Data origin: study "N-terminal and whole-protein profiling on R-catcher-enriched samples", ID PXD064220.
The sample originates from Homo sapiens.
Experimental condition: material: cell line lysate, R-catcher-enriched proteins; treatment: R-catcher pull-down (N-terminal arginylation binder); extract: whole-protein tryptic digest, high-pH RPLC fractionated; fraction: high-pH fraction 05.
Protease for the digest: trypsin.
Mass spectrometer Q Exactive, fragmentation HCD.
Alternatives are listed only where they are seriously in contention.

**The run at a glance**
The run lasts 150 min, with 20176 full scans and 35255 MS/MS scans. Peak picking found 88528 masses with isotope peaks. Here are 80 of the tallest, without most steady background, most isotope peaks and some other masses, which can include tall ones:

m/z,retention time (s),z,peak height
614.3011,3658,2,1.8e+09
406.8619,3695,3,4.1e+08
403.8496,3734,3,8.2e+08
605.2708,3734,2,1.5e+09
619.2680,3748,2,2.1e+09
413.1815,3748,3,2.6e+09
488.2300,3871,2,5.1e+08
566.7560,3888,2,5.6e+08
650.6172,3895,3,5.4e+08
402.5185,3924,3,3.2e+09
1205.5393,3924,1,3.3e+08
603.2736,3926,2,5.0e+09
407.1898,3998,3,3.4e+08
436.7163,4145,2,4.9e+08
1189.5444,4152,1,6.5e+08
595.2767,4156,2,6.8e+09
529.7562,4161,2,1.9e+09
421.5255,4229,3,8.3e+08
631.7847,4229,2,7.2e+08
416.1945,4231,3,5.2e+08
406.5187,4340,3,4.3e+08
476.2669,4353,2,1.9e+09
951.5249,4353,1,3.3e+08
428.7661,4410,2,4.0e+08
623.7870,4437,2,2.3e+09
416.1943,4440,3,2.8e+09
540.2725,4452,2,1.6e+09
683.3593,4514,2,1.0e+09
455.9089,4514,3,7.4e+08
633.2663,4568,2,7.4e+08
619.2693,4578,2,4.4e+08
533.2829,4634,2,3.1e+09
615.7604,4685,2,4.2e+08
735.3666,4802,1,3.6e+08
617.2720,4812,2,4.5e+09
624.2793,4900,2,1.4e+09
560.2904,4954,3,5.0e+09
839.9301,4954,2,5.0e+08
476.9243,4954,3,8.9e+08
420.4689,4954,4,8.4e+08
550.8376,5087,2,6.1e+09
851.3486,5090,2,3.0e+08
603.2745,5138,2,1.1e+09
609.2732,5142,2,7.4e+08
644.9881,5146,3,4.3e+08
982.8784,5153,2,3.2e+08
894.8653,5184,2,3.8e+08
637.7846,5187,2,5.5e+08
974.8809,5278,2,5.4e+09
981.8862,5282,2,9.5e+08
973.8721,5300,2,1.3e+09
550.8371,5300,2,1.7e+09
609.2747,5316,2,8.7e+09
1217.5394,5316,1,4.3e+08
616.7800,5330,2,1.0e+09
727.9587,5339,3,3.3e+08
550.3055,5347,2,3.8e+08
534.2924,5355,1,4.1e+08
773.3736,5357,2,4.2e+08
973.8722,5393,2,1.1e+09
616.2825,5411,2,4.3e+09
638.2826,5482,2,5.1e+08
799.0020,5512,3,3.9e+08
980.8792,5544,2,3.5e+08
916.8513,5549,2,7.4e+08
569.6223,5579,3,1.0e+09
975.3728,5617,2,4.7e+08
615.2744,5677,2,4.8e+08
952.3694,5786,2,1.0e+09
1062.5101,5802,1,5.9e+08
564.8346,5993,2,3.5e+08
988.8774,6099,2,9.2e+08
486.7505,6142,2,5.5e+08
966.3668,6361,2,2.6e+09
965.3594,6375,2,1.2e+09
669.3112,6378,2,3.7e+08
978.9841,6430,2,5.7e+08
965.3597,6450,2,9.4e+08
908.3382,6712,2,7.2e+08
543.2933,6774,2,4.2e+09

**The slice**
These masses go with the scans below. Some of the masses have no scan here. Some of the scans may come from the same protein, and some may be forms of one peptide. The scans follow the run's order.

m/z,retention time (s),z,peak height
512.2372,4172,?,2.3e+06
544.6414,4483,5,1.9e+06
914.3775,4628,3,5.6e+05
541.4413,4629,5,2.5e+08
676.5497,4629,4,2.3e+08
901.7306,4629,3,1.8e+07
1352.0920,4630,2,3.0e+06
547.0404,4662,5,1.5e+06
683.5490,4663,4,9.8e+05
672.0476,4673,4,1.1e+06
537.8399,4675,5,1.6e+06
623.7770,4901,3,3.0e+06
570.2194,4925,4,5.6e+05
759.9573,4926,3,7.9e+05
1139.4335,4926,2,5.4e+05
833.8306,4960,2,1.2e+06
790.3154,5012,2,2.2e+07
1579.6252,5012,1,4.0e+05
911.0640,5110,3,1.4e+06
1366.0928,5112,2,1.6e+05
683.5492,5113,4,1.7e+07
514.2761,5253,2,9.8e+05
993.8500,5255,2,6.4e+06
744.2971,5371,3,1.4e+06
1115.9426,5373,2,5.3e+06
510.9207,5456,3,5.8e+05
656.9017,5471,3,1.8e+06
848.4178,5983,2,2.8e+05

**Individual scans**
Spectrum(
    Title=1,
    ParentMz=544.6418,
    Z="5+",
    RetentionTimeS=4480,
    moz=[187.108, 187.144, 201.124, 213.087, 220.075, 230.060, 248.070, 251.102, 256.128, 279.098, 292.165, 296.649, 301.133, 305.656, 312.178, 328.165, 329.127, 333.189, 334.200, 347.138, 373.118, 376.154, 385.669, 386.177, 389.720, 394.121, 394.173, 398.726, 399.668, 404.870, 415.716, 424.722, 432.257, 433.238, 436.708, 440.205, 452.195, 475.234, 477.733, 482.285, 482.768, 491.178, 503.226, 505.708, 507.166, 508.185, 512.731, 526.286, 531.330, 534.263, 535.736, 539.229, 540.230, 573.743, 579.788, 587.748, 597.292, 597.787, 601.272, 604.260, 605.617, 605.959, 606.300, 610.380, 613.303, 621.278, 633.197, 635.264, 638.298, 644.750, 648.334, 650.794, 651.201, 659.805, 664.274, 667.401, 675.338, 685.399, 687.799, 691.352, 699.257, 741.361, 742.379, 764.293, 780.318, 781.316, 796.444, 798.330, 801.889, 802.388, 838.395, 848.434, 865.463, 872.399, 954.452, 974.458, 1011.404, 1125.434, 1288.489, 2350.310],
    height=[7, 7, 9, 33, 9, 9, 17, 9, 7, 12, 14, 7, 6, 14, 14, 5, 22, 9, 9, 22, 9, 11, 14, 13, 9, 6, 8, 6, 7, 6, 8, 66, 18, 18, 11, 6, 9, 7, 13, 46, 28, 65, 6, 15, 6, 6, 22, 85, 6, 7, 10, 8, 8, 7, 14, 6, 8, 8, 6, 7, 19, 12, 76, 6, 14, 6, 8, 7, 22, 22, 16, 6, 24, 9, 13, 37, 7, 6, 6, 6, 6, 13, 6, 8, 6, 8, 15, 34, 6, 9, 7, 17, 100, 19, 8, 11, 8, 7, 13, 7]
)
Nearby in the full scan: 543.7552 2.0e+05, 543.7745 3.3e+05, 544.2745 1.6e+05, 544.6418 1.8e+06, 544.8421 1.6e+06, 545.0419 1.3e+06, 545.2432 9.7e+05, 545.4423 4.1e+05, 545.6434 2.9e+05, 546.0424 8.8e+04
Shortlist: not identified

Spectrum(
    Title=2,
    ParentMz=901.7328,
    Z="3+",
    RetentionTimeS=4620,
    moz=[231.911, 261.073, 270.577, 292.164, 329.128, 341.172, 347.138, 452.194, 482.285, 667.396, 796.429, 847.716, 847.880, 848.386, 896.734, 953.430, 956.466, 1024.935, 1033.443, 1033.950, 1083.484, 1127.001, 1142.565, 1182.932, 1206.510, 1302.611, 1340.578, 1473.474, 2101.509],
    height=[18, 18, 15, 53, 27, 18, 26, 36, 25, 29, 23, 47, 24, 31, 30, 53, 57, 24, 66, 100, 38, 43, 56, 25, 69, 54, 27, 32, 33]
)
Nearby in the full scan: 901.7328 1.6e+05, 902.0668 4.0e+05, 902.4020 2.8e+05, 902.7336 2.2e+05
Shortlist:
#1 YKC[Carbamidomethyl]SVC[Carbamidomethyl]PDYDLC[Carbamidomethyl]SVC[Carbamidomethyl]EGKGLHR (90%)
Peak annotations:
292.164 b2
329.128 int C[Carbamidomethyl]SV-H2O
347.138 int C[Carbamidomethyl]SV
452.194 b3
482.285 y4
667.396 y6
796.429 y7
953.430 y16 2+
956.466 y8
1024.935 y17-NH3 2+
1033.443 y17 2+
1033.950 y17 2+ isotope
1142.565 y10
1206.510 y20 2+
1302.611 y11

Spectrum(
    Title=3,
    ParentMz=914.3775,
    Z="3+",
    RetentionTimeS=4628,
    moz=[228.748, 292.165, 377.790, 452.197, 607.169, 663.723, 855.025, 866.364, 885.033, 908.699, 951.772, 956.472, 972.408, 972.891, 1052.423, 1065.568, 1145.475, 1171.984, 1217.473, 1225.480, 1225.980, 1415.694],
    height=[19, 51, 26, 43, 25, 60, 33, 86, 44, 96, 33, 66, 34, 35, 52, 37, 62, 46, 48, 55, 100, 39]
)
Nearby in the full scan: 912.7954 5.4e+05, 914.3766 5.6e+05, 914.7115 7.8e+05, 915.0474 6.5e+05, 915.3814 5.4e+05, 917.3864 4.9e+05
Shortlist:
#1 YKC[Carbamidomethyl]SVC[Carbamidomethyl]PDYDLC[Carbamidomethyl]SVC[Carbamidomethyl]EGKGLHR with a calcium ion in place of two protons (+37.947 Da) (unlocalised) (40%)
Peak annotations:
292.165 b2
452.197 b3
663.723 b10 2+
866.364 y14 2+
908.699 prec-NH3 3+
956.472 y8
972.408 y16 2+
1052.423 y17 2+
1145.475 y19 2+
1225.480 y20 2+
1225.980 y20 2+ isotope
1415.694 y12

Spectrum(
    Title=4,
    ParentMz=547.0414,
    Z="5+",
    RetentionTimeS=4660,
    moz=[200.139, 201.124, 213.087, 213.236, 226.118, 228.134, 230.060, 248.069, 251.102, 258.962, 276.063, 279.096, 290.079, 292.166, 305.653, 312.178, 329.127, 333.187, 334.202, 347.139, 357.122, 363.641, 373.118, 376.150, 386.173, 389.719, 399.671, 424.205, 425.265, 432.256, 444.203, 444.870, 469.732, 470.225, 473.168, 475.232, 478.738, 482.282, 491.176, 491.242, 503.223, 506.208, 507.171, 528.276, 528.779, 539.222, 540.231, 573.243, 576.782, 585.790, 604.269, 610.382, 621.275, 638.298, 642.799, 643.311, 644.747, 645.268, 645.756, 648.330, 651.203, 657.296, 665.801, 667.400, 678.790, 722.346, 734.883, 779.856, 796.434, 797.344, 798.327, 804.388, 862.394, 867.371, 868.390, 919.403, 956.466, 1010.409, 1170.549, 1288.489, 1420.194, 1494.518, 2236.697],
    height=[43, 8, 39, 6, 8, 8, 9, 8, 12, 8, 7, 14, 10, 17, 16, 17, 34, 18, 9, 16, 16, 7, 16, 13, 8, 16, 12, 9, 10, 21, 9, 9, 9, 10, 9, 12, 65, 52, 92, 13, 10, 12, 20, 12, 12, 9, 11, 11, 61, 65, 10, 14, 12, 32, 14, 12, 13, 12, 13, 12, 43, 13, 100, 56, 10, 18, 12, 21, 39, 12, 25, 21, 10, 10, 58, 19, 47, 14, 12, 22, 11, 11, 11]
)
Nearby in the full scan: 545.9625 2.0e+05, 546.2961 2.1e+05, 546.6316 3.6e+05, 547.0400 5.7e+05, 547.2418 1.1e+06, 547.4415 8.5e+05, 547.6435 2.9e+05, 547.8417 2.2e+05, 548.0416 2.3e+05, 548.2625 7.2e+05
Relative to scan 2, this peptide measures about 27.99 Da heavier. Shared peaks include that scan's b2, y4, y6, y7 and y8. Shifted by that mass: scan 2's y10 to 1170.549.
Shortlist:
#1 YKC[Carbamidomethyl]SVC[Carbamidomethyl]PDYDLC[Carbamidomethyl]S[Formyl]VC[Carbamidomethyl]EGKGLHR (90%)
Peak annotations:
213.087 int PD
230.060 int C[Carbamidomethyl]S-H2O
248.069 int C[Carbamidomethyl]S
251.102 int DY-CO
276.063 int C[Carbamidomethyl]S[Formyl]
279.096 int DY
290.079 int C[Carbamidomethyl]E
292.166 b2
312.178 y2
329.127 int C[Carbamidomethyl]SV-H2O
334.202 y6 2+
347.139 int C[Carbamidomethyl]SV
373.118 int C[Carbamidomethyl]PD
376.150 int PDY
389.719 y7-H2O 2+
399.671 b6 2+
424.205 a3
425.265 y3
444.203 y11 3+
469.732 y8-H2O 2+
470.225 y8-NH3 2+
475.232 int KC[Carbamidomethyl]SV
478.738 y8 2+
482.282 y4
491.176 int PDYD
507.171 int C[Carbamidomethyl]SVC[Carbamidomethyl]
528.276 y9 2+
528.779 y9 2+ isotope
539.222 b4
576.782 y10-H2O 2+
585.790 y10 2+
610.382 y5
621.275 b5-NH3
638.298 b5
644.747 b10 2+
657.296 y11-NH3 2+
665.801 y11 2+
667.400 y6
722.346 y12 2+
779.856 y13 2+
796.434 y7
798.327 b6
956.466 y8
1010.409 b8
1170.549 y10
1288.489 b10

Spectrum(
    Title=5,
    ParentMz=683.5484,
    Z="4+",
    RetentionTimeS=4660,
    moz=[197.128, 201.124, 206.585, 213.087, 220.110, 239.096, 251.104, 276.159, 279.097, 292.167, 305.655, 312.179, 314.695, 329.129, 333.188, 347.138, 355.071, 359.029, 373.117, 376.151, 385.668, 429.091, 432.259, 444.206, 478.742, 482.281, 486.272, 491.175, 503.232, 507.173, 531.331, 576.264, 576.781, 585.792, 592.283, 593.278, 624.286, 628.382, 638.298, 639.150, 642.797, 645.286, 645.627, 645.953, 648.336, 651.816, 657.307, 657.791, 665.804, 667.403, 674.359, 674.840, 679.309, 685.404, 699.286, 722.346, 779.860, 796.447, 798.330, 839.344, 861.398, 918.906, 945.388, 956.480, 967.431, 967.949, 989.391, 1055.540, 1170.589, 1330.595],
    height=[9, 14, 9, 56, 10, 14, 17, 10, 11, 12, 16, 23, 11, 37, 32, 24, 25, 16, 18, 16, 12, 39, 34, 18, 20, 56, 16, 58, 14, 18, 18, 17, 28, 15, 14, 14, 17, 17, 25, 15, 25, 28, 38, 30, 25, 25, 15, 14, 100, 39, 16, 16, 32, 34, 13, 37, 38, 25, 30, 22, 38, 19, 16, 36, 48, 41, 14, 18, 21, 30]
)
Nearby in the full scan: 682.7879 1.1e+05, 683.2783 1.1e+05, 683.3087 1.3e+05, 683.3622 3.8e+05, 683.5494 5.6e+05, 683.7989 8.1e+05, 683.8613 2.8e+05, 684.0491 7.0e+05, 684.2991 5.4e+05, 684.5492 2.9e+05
The same neutral mass as scan 4, at another charge and at about the same time. Recurring here: scan 4's y7, y8, y8 2+, y10 2+, y11 2+, y11 3+, y12 2+ and y13 2+.
Shortlist:
#1 YKC[Carbamidomethyl]SVC[Carbamidomethyl]PDYDLC[Carbamidomethyl]S[Formyl]VC[Carbamidomethyl]EGKGLHR (90%)
Peak annotations:
213.087 int PD
251.104 int DY-CO
279.097 int DY
292.167 b2
312.179 y2
329.129 int C[Carbamidomethyl]SV-H2O
347.138 int C[Carbamidomethyl]SV
373.117 int C[Carbamidomethyl]PD
376.151 int PDY
444.206 y11 3+
478.742 y8 2+
482.281 y4
491.175 int PDYD
507.173 int C[Carbamidomethyl]SVC[Carbamidomethyl]
576.781 y10-H2O 2+
585.792 y10 2+
638.298 b5
645.286 y16 3+
665.804 y11 2+
667.403 y6
722.346 y12 2+
779.860 y13 2+
796.447 y7
798.330 b6
861.398 y14 2+
918.906 y15 2+
956.480 y8
967.431 y16 2+
1055.540 y9
1170.589 y10
1330.595 y11

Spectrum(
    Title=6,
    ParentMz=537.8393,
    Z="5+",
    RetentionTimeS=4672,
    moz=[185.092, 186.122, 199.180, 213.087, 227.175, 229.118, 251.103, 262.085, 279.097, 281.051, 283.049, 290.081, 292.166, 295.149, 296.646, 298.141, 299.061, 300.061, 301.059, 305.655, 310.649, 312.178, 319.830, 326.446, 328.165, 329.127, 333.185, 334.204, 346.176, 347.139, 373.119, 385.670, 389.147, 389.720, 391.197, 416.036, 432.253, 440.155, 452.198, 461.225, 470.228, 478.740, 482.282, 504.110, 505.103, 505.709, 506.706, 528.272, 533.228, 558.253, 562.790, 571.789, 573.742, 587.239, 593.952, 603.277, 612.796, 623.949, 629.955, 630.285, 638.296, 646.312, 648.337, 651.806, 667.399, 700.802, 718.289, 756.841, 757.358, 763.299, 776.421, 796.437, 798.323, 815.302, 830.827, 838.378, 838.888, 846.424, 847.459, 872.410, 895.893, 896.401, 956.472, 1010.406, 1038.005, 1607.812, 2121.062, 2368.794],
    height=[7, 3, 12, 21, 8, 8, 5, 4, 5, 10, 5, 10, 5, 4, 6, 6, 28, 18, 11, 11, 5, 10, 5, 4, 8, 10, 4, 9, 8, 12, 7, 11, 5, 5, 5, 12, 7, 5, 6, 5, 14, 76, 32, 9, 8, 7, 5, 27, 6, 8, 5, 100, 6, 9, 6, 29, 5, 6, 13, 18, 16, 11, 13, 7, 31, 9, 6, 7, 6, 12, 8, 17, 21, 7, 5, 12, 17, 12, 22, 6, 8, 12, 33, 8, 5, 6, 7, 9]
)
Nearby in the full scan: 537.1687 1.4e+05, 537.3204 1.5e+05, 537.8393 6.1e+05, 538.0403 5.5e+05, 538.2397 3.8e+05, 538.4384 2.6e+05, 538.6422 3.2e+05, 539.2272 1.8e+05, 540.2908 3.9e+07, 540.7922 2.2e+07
Compared with scan 2, the neutral mass is about 18.02 Da lighter. The peaks in common include scan 2's b2, b3, y4, y6, y7 and y8.
Shortlist:
#1 YKC[Carbamidomethyl]SVC[Carbamidomethyl]PDYD[Dehydrated]LC[Carbamidomethyl]SVC[Carbamidomethyl]EGKGLHR (85%)
Peak annotations:
185.092 int PD-CO
186.122 int GK
213.087 int PD
251.103 int DY-CO
262.085 int C[Carbamidomethyl]E-CO
279.097 int DY
290.081 int C[Carbamidomethyl]E
292.166 b2
295.149 y2-NH3
310.649 b5-H2O 2+
312.178 y2
329.127 int C[Carbamidomethyl]SV-H2O
334.204 y6 2+
347.139 int C[Carbamidomethyl]SV
373.119 int C[Carbamidomethyl]PD
389.147 int VC[Carbamidomethyl]E
389.720 y7-H2O 2+
452.198 b3
470.228 y8-NH3 2+
478.740 y8 2+
482.282 y4
505.709 b8 2+
528.272 y9 2+
562.790 y10-H2O 2+
571.789 y10 2+
587.239 b9 2+
629.955 y16 3+
630.285 y16 3+ isotope
638.296 b5
651.806 y11 2+
667.399 y6
763.299 b12-H2O 2+
796.437 y7
798.323 b6
838.378 y14 2+
895.893 y15 2+
896.401 y15 2+ isotope
956.472 y8
1010.406 b8

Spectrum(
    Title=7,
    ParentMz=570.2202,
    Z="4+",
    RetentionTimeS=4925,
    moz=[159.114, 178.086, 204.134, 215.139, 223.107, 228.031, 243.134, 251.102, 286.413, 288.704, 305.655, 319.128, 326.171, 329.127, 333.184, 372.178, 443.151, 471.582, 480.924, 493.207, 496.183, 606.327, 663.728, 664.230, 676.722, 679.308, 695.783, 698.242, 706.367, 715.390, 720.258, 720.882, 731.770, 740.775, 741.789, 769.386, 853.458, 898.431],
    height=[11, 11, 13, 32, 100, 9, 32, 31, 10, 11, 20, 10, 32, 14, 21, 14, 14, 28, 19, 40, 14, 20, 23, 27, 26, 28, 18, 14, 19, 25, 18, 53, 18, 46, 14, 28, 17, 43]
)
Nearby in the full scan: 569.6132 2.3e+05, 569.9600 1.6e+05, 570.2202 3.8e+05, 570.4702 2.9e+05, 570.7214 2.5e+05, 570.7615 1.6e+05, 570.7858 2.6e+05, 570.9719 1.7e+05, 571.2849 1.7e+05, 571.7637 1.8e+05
Shortlist:
#1 YKC[Carbamidomethyl]SVC[Carbamidomethyl]PDYDLC[Carbamidomethyl]SVC[Carbamidomethyl]EGK with a calcium ion in place of two protons (+37.947 Da); the site is not settled (40%)
Peak annotations:
204.134 y2
493.207 y4
663.728 b10 2+
664.230 b10 2+ isotope
679.308 y6
731.770 y12-H2O 2+
740.775 y12 2+

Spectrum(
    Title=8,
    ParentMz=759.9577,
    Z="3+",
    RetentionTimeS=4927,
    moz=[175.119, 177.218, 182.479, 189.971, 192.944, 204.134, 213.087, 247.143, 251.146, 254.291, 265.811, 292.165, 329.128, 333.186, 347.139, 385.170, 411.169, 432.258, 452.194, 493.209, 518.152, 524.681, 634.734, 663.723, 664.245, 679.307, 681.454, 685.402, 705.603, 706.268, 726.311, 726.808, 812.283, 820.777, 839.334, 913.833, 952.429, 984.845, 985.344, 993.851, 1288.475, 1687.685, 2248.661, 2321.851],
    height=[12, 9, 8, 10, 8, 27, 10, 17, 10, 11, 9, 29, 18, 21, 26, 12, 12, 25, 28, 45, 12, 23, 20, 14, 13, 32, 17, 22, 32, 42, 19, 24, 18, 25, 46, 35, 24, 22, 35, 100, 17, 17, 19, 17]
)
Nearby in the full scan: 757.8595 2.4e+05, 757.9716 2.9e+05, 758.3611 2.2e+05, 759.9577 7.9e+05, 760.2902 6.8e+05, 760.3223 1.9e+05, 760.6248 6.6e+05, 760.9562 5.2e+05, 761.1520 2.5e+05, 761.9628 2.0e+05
Relative to scan 2, this peptide measures about 425.33 Da lighter. The peaks in common include that scan's b2 and b3. Shifted by that mass, divided by the ion's charge: that scan's y17 2+ to 820.777 (y13 2+ here), y20 2+ to 993.851 (y16 2+ here).
Shortlist:
#1 YKC[Carbamidomethyl]SVC[Carbamidomethyl]PDYDLC[Carbamidomethyl]SVC[Carbamidomethyl]EGK with a calcium ion in place of two protons (+37.947 Da); the site is not settled (90%)
Peak annotations:
204.134 y2
213.087 int PD
292.165 b2
329.128 int C[Carbamidomethyl]SV-H2O
347.139 int C[Carbamidomethyl]SV
411.169 y7-H2O 2+
452.194 b3
493.209 y4
634.734 y10 2+
663.723 b10 2+
679.307 y6
705.603 y17 3+
812.283 y13-NH3 2+
820.777 y13 2+
839.334 y7
913.833 y15 2+
952.429 y8
984.845 y16-H2O 2+
985.344 y16-NH3 2+
993.851 y16 2+

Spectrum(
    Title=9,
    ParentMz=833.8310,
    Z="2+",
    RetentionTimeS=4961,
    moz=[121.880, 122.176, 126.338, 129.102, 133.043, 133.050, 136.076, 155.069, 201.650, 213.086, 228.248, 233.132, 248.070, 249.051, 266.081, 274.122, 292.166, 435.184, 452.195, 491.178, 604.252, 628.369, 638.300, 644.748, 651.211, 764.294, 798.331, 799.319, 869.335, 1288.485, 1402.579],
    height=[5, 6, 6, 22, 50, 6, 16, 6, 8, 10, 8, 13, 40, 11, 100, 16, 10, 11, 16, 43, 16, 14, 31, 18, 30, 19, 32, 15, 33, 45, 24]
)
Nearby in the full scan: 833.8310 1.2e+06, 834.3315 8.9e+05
Relative to scan 2, the neutral mass is about 1036.53 Da lighter. The peaks in common include scan 2's b2 and b3. Shifted by that mass: scan 2's y11 to 266.081 (y2 here).
Shortlist:
#1 YKC[Carbamidomethyl]SVC[Carbamidomethyl]PDYDLC[Carbamidomethyl]S (99%)
Peak annotations:
133.043 imm C(cam)
136.076 imm Y
213.086 int PD
248.070 y2-H2O
266.081 y2
274.122 int LC[Carbamidomethyl]
292.166 b2
452.195 b3
491.178 int PDYD
638.300 b5
644.748 b10 2+
764.294 int PDYDLC[Carbamidomethyl]
798.331 b6
869.335 y7
1288.485 b10

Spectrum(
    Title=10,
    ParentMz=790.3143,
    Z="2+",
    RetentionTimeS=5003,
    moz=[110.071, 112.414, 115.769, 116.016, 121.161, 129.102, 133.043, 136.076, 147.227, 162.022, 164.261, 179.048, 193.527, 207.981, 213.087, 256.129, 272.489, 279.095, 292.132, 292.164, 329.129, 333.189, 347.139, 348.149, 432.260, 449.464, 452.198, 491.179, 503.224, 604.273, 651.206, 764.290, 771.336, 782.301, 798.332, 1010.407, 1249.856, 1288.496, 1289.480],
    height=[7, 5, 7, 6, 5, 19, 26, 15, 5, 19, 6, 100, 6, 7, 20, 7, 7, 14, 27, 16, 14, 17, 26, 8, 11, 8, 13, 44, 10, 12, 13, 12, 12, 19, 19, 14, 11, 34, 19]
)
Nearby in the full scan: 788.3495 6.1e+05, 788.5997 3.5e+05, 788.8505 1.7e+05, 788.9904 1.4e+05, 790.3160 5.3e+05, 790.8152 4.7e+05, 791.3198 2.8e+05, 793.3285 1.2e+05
Compared with scan 9, the neutral mass is about 87.03 Da lighter. Recurring here: scan 9's b2, b3, b6 and b10. Shifted by that mass: that scan's y2 to 179.048 (y1 here), y7 to 782.301 (y6 here).
Shortlist:
#1 YKC[Carbamidomethyl]SVC[Carbamidomethyl]PDYDLC[Carbamidomethyl] (99%)
Peak annotations:
133.043 imm C(cam)
136.076 imm Y
179.048 y1
213.087 int PD
279.095 int DY
292.132 y2
292.164 b2
329.129 int C[Carbamidomethyl]SV-H2O
347.139 int C[Carbamidomethyl]SV
452.198 b3
491.179 int PDYD
764.290 y6-H2O
782.301 y6
798.332 b6
1010.407 b8
1288.496 b10

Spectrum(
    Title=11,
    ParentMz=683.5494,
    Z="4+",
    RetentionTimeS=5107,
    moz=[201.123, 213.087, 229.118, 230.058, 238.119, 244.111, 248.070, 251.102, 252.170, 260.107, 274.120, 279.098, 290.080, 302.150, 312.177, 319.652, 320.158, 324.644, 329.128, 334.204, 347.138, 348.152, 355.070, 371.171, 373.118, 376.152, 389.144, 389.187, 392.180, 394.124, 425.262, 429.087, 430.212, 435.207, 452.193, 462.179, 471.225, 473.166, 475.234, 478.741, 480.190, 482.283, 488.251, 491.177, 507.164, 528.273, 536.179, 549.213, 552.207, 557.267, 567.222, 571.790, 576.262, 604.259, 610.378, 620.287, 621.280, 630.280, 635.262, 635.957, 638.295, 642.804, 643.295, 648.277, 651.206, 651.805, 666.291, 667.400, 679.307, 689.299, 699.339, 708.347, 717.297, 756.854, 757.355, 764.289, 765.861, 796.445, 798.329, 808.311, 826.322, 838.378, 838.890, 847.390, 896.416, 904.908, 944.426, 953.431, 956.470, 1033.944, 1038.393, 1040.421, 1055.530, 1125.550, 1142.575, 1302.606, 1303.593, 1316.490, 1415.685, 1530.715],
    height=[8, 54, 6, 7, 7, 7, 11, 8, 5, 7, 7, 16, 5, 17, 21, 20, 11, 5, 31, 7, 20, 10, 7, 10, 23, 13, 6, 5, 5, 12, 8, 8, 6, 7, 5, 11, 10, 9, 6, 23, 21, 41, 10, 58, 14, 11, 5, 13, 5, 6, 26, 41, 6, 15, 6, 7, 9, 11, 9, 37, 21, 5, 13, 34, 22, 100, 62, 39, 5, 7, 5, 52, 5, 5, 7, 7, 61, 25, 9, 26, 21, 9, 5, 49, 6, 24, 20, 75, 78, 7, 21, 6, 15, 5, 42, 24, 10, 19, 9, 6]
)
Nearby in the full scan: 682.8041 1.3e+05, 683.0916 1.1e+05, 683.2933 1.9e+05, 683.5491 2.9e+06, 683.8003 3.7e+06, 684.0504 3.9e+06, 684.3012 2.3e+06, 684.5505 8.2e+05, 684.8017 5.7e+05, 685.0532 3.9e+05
The same neutral mass as scan 4, at another charge, but 7 min later. A modification may sit on another residue here, which would move the fragments between the two sites. Shared peaks include that scan's y4, y5, y6, y6 2+, y7, y8, y8 2+ and y9 2+.
Shortlist:
#1 [Formyl]-YKC[Carbamidomethyl]SVC[Carbamidomethyl]PDYDLC[Carbamidomethyl]SVC[Carbamidomethyl]EGKGLHR (85%)
Peak annotations:
201.123 int DL-CO
213.087 int PD
229.118 int DL
230.058 int C[Carbamidomethyl]S-H2O
248.070 int C[Carbamidomethyl]S
251.102 int DY-CO
260.107 int VC[Carbamidomethyl]
274.120 int LC[Carbamidomethyl]
279.098 int DY
290.080 int C[Carbamidomethyl]E
302.150 b2-H2O
312.177 y2
320.158 b2
324.644 b5-H2O 2+
329.128 int C[Carbamidomethyl]SV-H2O
334.204 y6 2+
347.138 int C[Carbamidomethyl]SV
373.118 int C[Carbamidomethyl]PD
376.152 int PDY
392.180 int YDL
394.124 int DYD
425.262 y3
452.193 a3
462.179 b3-H2O
475.234 int KC[Carbamidomethyl]SV
478.741 y8 2+
480.190 b3
482.283 y4
491.177 int PDYD
528.273 y9 2+
536.179 int C[Carbamidomethyl]PDY
549.213 b4-H2O
567.222 b4
571.790 y10 2+
604.259 int PDYDL
610.378 y5
635.957 y16 3+
638.295 a5
642.804 y11-H2O 2+
643.295 y11-NH3 2+
648.277 b5-H2O
651.805 y11 2+
666.291 b5
667.400 y6
689.299 y17 3+
699.339 y12-H2O 2+
708.347 y12 2+
756.854 y13-H2O 2+
757.355 y13-NH3 2+
764.289 int PDYDLC[Carbamidomethyl]
765.861 y13 2+
796.445 y7
798.329 a6
808.311 b6-H2O
826.322 b6
847.390 y14 2+
904.908 y15 2+
944.426 y16-H2O 2+
953.431 y16 2+
956.470 y8
1038.393 b8
1125.550 y10-NH3
1142.575 y10
1302.606 y11
1316.490 b10
1415.685 y12
1530.715 y13

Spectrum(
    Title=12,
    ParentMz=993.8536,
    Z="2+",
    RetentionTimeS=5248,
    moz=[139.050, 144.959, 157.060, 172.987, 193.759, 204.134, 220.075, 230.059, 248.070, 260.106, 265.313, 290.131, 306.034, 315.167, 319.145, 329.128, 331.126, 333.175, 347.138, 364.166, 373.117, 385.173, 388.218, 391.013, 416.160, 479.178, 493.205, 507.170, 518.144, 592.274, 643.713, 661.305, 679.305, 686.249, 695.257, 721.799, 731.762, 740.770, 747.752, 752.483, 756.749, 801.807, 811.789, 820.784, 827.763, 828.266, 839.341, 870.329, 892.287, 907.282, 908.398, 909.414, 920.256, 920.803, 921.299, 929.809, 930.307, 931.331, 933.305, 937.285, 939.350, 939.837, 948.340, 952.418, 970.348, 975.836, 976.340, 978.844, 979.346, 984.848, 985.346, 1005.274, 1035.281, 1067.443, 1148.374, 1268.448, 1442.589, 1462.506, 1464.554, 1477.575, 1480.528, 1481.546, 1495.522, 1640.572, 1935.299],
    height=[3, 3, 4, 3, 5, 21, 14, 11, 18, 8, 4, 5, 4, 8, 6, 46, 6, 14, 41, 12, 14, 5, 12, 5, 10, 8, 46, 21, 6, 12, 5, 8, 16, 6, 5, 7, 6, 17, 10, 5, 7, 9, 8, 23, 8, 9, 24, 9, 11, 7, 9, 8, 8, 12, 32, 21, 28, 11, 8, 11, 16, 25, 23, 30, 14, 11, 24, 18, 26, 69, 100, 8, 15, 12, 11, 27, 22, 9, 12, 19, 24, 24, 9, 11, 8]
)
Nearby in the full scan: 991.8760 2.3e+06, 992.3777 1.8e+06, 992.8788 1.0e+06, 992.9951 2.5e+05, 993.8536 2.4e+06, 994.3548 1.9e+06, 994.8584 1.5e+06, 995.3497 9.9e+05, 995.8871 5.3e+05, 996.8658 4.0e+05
Compared with scan 8, the neutral mass is about 291.16 Da lighter. Shared peaks include scan 8's y2, y4, y6, y7, y8 and y13 2+.
Shortlist:
#1 C[Carbamidomethyl]SVC[Carbamidomethyl]PDYDLC[Carbamidomethyl]SVC[Carbamidomethyl]EGK with a calcium ion in place of two protons (+37.947 Da); the site is not settled (90%)
Peak annotations:
204.134 y2
220.075 a2
230.059 b2-H2O
248.070 b2
260.106 int VC[Carbamidomethyl]
315.167 y3-H2O
319.145 a3
329.128 b3-H2O
333.175 y3
347.138 b3
493.205 y4
507.170 b4
592.274 y5
679.305 y6
731.762 y12-H2O 2+
740.770 y12 2+
811.789 y13-H2O 2+
820.784 y13 2+
839.341 y7
870.329 y14 2+
920.256 b7
952.418 y8
984.848 prec-H2O 2+
985.346 prec-NH3 2+
1035.281 b8
1067.443 y9
1148.374 b9
1480.528 y12
1640.572 y13

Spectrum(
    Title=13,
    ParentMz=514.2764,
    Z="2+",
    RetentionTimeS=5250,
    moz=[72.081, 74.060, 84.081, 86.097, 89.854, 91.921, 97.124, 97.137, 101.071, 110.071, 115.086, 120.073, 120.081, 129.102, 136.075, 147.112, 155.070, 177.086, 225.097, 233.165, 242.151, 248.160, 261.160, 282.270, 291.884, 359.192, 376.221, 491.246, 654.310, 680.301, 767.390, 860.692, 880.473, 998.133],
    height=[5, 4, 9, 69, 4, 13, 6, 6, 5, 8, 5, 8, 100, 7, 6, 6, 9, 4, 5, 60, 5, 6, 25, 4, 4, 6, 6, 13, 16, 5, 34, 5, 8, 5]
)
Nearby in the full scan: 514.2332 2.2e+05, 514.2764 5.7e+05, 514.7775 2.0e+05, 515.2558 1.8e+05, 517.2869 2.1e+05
Shortlist:
#1 FLLYDQTK (99%)
Peak annotations:
74.060 imm T
84.081 imm K-NH3
86.097 imm L/I
101.071 imm Q
120.081 imm F
129.102 y1-H2O
136.075 imm Y
147.112 y1
233.165 a2
248.160 y2
261.160 b2
359.192 y3-NH3
376.221 y3
491.246 y4
654.310 y5
767.390 y6
880.473 y7

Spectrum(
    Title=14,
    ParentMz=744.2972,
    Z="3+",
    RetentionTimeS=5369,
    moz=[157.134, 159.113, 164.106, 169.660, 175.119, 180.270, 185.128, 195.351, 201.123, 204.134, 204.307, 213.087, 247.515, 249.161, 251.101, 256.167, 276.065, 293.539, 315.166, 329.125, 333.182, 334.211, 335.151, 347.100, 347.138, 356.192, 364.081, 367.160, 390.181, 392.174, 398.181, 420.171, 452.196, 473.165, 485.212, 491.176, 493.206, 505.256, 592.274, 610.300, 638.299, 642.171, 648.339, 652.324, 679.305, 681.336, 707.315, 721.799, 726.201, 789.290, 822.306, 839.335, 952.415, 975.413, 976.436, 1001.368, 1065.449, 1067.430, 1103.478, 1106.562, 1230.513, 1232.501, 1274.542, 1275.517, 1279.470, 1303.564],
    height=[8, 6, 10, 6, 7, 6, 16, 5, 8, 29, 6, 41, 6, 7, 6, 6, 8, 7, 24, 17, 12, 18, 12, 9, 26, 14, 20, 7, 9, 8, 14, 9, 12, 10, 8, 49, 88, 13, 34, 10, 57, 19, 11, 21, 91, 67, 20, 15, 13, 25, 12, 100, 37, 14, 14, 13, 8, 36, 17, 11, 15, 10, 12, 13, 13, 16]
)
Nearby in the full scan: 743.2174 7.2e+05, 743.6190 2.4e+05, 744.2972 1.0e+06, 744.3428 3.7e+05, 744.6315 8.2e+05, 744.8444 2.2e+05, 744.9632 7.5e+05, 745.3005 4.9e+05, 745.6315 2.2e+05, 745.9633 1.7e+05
Compared with scan 8, this peptide measures about 46.98 Da lighter. Recurring here: scan 8's b3, y2, y4, y6, y7 and y8.
Shortlist:
#1 YKC[Carbamidomethyl]SVC[Trioxidation]PDYDLC[Carbamidomethyl]SVC[Carbamidomethyl]EGK (90%)
Peak annotations:
204.134 y2
213.087 int PD
315.166 y3-H2O
329.125 int C[Carbamidomethyl]SV-H2O
347.100 int C[Carbamidomethyl]EG
347.138 int C[Carbamidomethyl]SV
364.081 int C[Trioxidation]PD
420.171 y7 2+
452.196 b3
491.176 int PDYD
493.206 y4
592.274 y5
610.300 a5
638.299 b5
679.305 y6
721.799 y12 2+
789.290 b6
822.306 y7-NH3
839.335 y7
952.415 y8
1001.368 b8
1230.513 y10
1279.470 b10

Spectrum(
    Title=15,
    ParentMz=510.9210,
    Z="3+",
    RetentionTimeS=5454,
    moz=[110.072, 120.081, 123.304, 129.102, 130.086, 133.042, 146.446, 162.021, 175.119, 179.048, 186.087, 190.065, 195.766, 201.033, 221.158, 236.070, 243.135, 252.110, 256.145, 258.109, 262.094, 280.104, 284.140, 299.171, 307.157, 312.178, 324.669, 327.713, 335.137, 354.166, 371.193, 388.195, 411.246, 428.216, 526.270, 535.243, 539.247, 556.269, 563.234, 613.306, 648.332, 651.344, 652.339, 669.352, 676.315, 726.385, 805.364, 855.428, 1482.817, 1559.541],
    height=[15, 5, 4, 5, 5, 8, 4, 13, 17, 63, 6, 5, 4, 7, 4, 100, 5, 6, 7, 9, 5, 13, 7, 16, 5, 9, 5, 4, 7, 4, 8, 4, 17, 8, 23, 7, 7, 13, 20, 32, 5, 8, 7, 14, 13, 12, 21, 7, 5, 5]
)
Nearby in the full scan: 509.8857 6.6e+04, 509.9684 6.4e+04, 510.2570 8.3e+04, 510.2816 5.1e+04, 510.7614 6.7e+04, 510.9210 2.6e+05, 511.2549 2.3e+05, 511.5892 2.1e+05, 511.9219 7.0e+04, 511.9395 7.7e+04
Shortlist:
#1 [Formyl]-NHPWLELSDVHR (85%)
Peak annotations:
110.072 imm H
175.119 y1
252.110 a2
262.094 b2-H2O
280.104 b2
307.157 y5 2+
312.178 y2
411.246 y3
428.216 y7 2+
526.270 y4
535.243 a4
563.234 b4
613.306 y5
676.315 b5
726.385 y6
805.364 b6
855.428 y7

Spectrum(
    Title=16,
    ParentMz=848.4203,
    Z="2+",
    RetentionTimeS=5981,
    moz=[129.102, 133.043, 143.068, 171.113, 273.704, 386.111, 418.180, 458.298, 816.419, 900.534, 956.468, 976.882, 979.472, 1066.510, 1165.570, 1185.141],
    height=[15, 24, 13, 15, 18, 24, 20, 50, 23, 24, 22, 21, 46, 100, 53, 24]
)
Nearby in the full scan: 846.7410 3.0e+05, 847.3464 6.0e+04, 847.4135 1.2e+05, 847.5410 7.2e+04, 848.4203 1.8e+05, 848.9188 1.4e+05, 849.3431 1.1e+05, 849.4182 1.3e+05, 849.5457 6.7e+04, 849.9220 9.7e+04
Shortlist:
#1 GLSC[Carbamidomethyl]LVSYQDDPLTK (99%)
Peak annotations:
129.102 y1-H2O
133.043 imm C(cam)
171.113 b2
418.180 b4
458.298 y4
816.419 y7
979.472 y8
1066.510 y9
1165.570 y10

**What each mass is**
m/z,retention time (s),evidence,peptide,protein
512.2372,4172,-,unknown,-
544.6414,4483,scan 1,unknown,-
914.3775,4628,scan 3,YKC[Carbamidomethyl]SVC[Carbamidomethyl]PDYDLC[Carbamidomethyl]SVC[Carbamidomethyl]EGKGLHR with a calcium ion in place of two protons (+37.947 Da) (unlocalised) (only a guess),"SQSTM1, if the peptide is right"
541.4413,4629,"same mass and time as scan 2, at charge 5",YKC[Carbamidomethyl]SVC[Carbamidomethyl]PDYDLC[Carbamidomethyl]SVC[Carbamidomethyl]EGKGLHR,SQSTM1
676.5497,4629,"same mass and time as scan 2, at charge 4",YKC[Carbamidomethyl]SVC[Carbamidomethyl]PDYDLC[Carbamidomethyl]SVC[Carbamidomethyl]EGKGLHR,SQSTM1
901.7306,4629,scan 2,YKC[Carbamidomethyl]SVC[Carbamidomethyl]PDYDLC[Carbamidomethyl]SVC[Carbamidomethyl]EGKGLHR,SQSTM1
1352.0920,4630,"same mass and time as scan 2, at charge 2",YKC[Carbamidomethyl]SVC[Carbamidomethyl]PDYDLC[Carbamidomethyl]SVC[Carbamidomethyl]EGKGLHR,SQSTM1
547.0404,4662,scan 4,YKC[Carbamidomethyl]SVC[Carbamidomethyl]PDYDLC[Carbamidomethyl]S[Formyl]VC[Carbamidomethyl]EGKGLHR,SQSTM1
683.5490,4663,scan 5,YKC[Carbamidomethyl]SVC[Carbamidomethyl]PDYDLC[Carbamidomethyl]S[Formyl]VC[Carbamidomethyl]EGKGLHR,SQSTM1
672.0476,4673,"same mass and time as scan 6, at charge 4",YKC[Carbamidomethyl]SVC[Carbamidomethyl]PDYD[Dehydrated]LC[Carbamidomethyl]SVC[Carbamidomethyl]EGKGLHR,SQSTM1
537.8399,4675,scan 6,YKC[Carbamidomethyl]SVC[Carbamidomethyl]PDYD[Dehydrated]LC[Carbamidomethyl]SVC[Carbamidomethyl]EGKGLHR,SQSTM1
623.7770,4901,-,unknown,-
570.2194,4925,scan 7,"YKC[Carbamidomethyl]SVC[Carbamidomethyl]PDYDLC[Carbamidomethyl]SVC[Carbamidomethyl]EGK and a calcium ion in place of two protons (+37.947 Da), position not fixed by the fragments (only a guess)","SQSTM1, if the peptide is right"
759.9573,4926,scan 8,"YKC[Carbamidomethyl]SVC[Carbamidomethyl]PDYDLC[Carbamidomethyl]SVC[Carbamidomethyl]EGK and a calcium ion in place of two protons (+37.947 Da), position not fixed by the fragments",SQSTM1
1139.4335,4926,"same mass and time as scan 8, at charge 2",YKC[Carbamidomethyl]SVC[Carbamidomethyl]PDYDLC[Carbamidomethyl]SVC[Carbamidomethyl]EGK + a calcium ion in place of two protons (+37.947 Da) (site open),SQSTM1
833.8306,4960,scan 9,YKC[Carbamidomethyl]SVC[Carbamidomethyl]PDYDLC[Carbamidomethyl]S,SQSTM1
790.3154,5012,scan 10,YKC[Carbamidomethyl]SVC[Carbamidomethyl]PDYDLC[Carbamidomethyl],SQSTM1
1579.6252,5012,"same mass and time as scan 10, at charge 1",YKC[Carbamidomethyl]SVC[Carbamidomethyl]PDYDLC[Carbamidomethyl],SQSTM1
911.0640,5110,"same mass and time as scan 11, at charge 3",[Formyl]-YKC[Carbamidomethyl]SVC[Carbamidomethyl]PDYDLC[Carbamidomethyl]SVC[Carbamidomethyl]EGKGLHR,SQSTM1
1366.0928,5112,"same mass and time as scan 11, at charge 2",[Formyl]-YKC[Carbamidomethyl]SVC[Carbamidomethyl]PDYDLC[Carbamidomethyl]SVC[Carbamidomethyl]EGKGLHR,SQSTM1
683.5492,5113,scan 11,[Formyl]-YKC[Carbamidomethyl]SVC[Carbamidomethyl]PDYDLC[Carbamidomethyl]SVC[Carbamidomethyl]EGKGLHR,SQSTM1
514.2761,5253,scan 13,FLLYDQTK,POLDIP2
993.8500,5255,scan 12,"C[Carbamidomethyl]SVC[Carbamidomethyl]PDYDLC[Carbamidomethyl]SVC[Carbamidomethyl]EGK and a calcium ion in place of two protons (+37.947 Da), position not fixed by the fragments",SQSTM1
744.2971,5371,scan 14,YKC[Carbamidomethyl]SVC[Trioxidation]PDYDLC[Carbamidomethyl]SVC[Carbamidomethyl]EGK,SQSTM1
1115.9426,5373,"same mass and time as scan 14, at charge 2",YKC[Carbamidomethyl]SVC[Trioxidation]PDYDLC[Carbamidomethyl]SVC[Carbamidomethyl]EGK,SQSTM1
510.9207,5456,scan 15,[Formyl]-NHPWLELSDVHR,POLDIP2
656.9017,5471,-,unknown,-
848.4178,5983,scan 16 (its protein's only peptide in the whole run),GLSC[Carbamidomethyl]LVSYQDDPLTK,STAT2 (rests on one peptide)

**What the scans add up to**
- Scans 2, 4, 5, 6, 8, 9, 10, 11, 12 and 14: 5 peptides of Sequestosome-1 (SQSTM1, Q13501). These scans cover residues 140-161 of its 440 residues. Scans 3 and 7 may belong here too.
- Scans 13 and 15: 2 peptides of Polymerase delta-interacting protein 2 (POLDIP2, Q9Y2S7). These scans cover residues 200-207 and 224-235 of its 368 residues.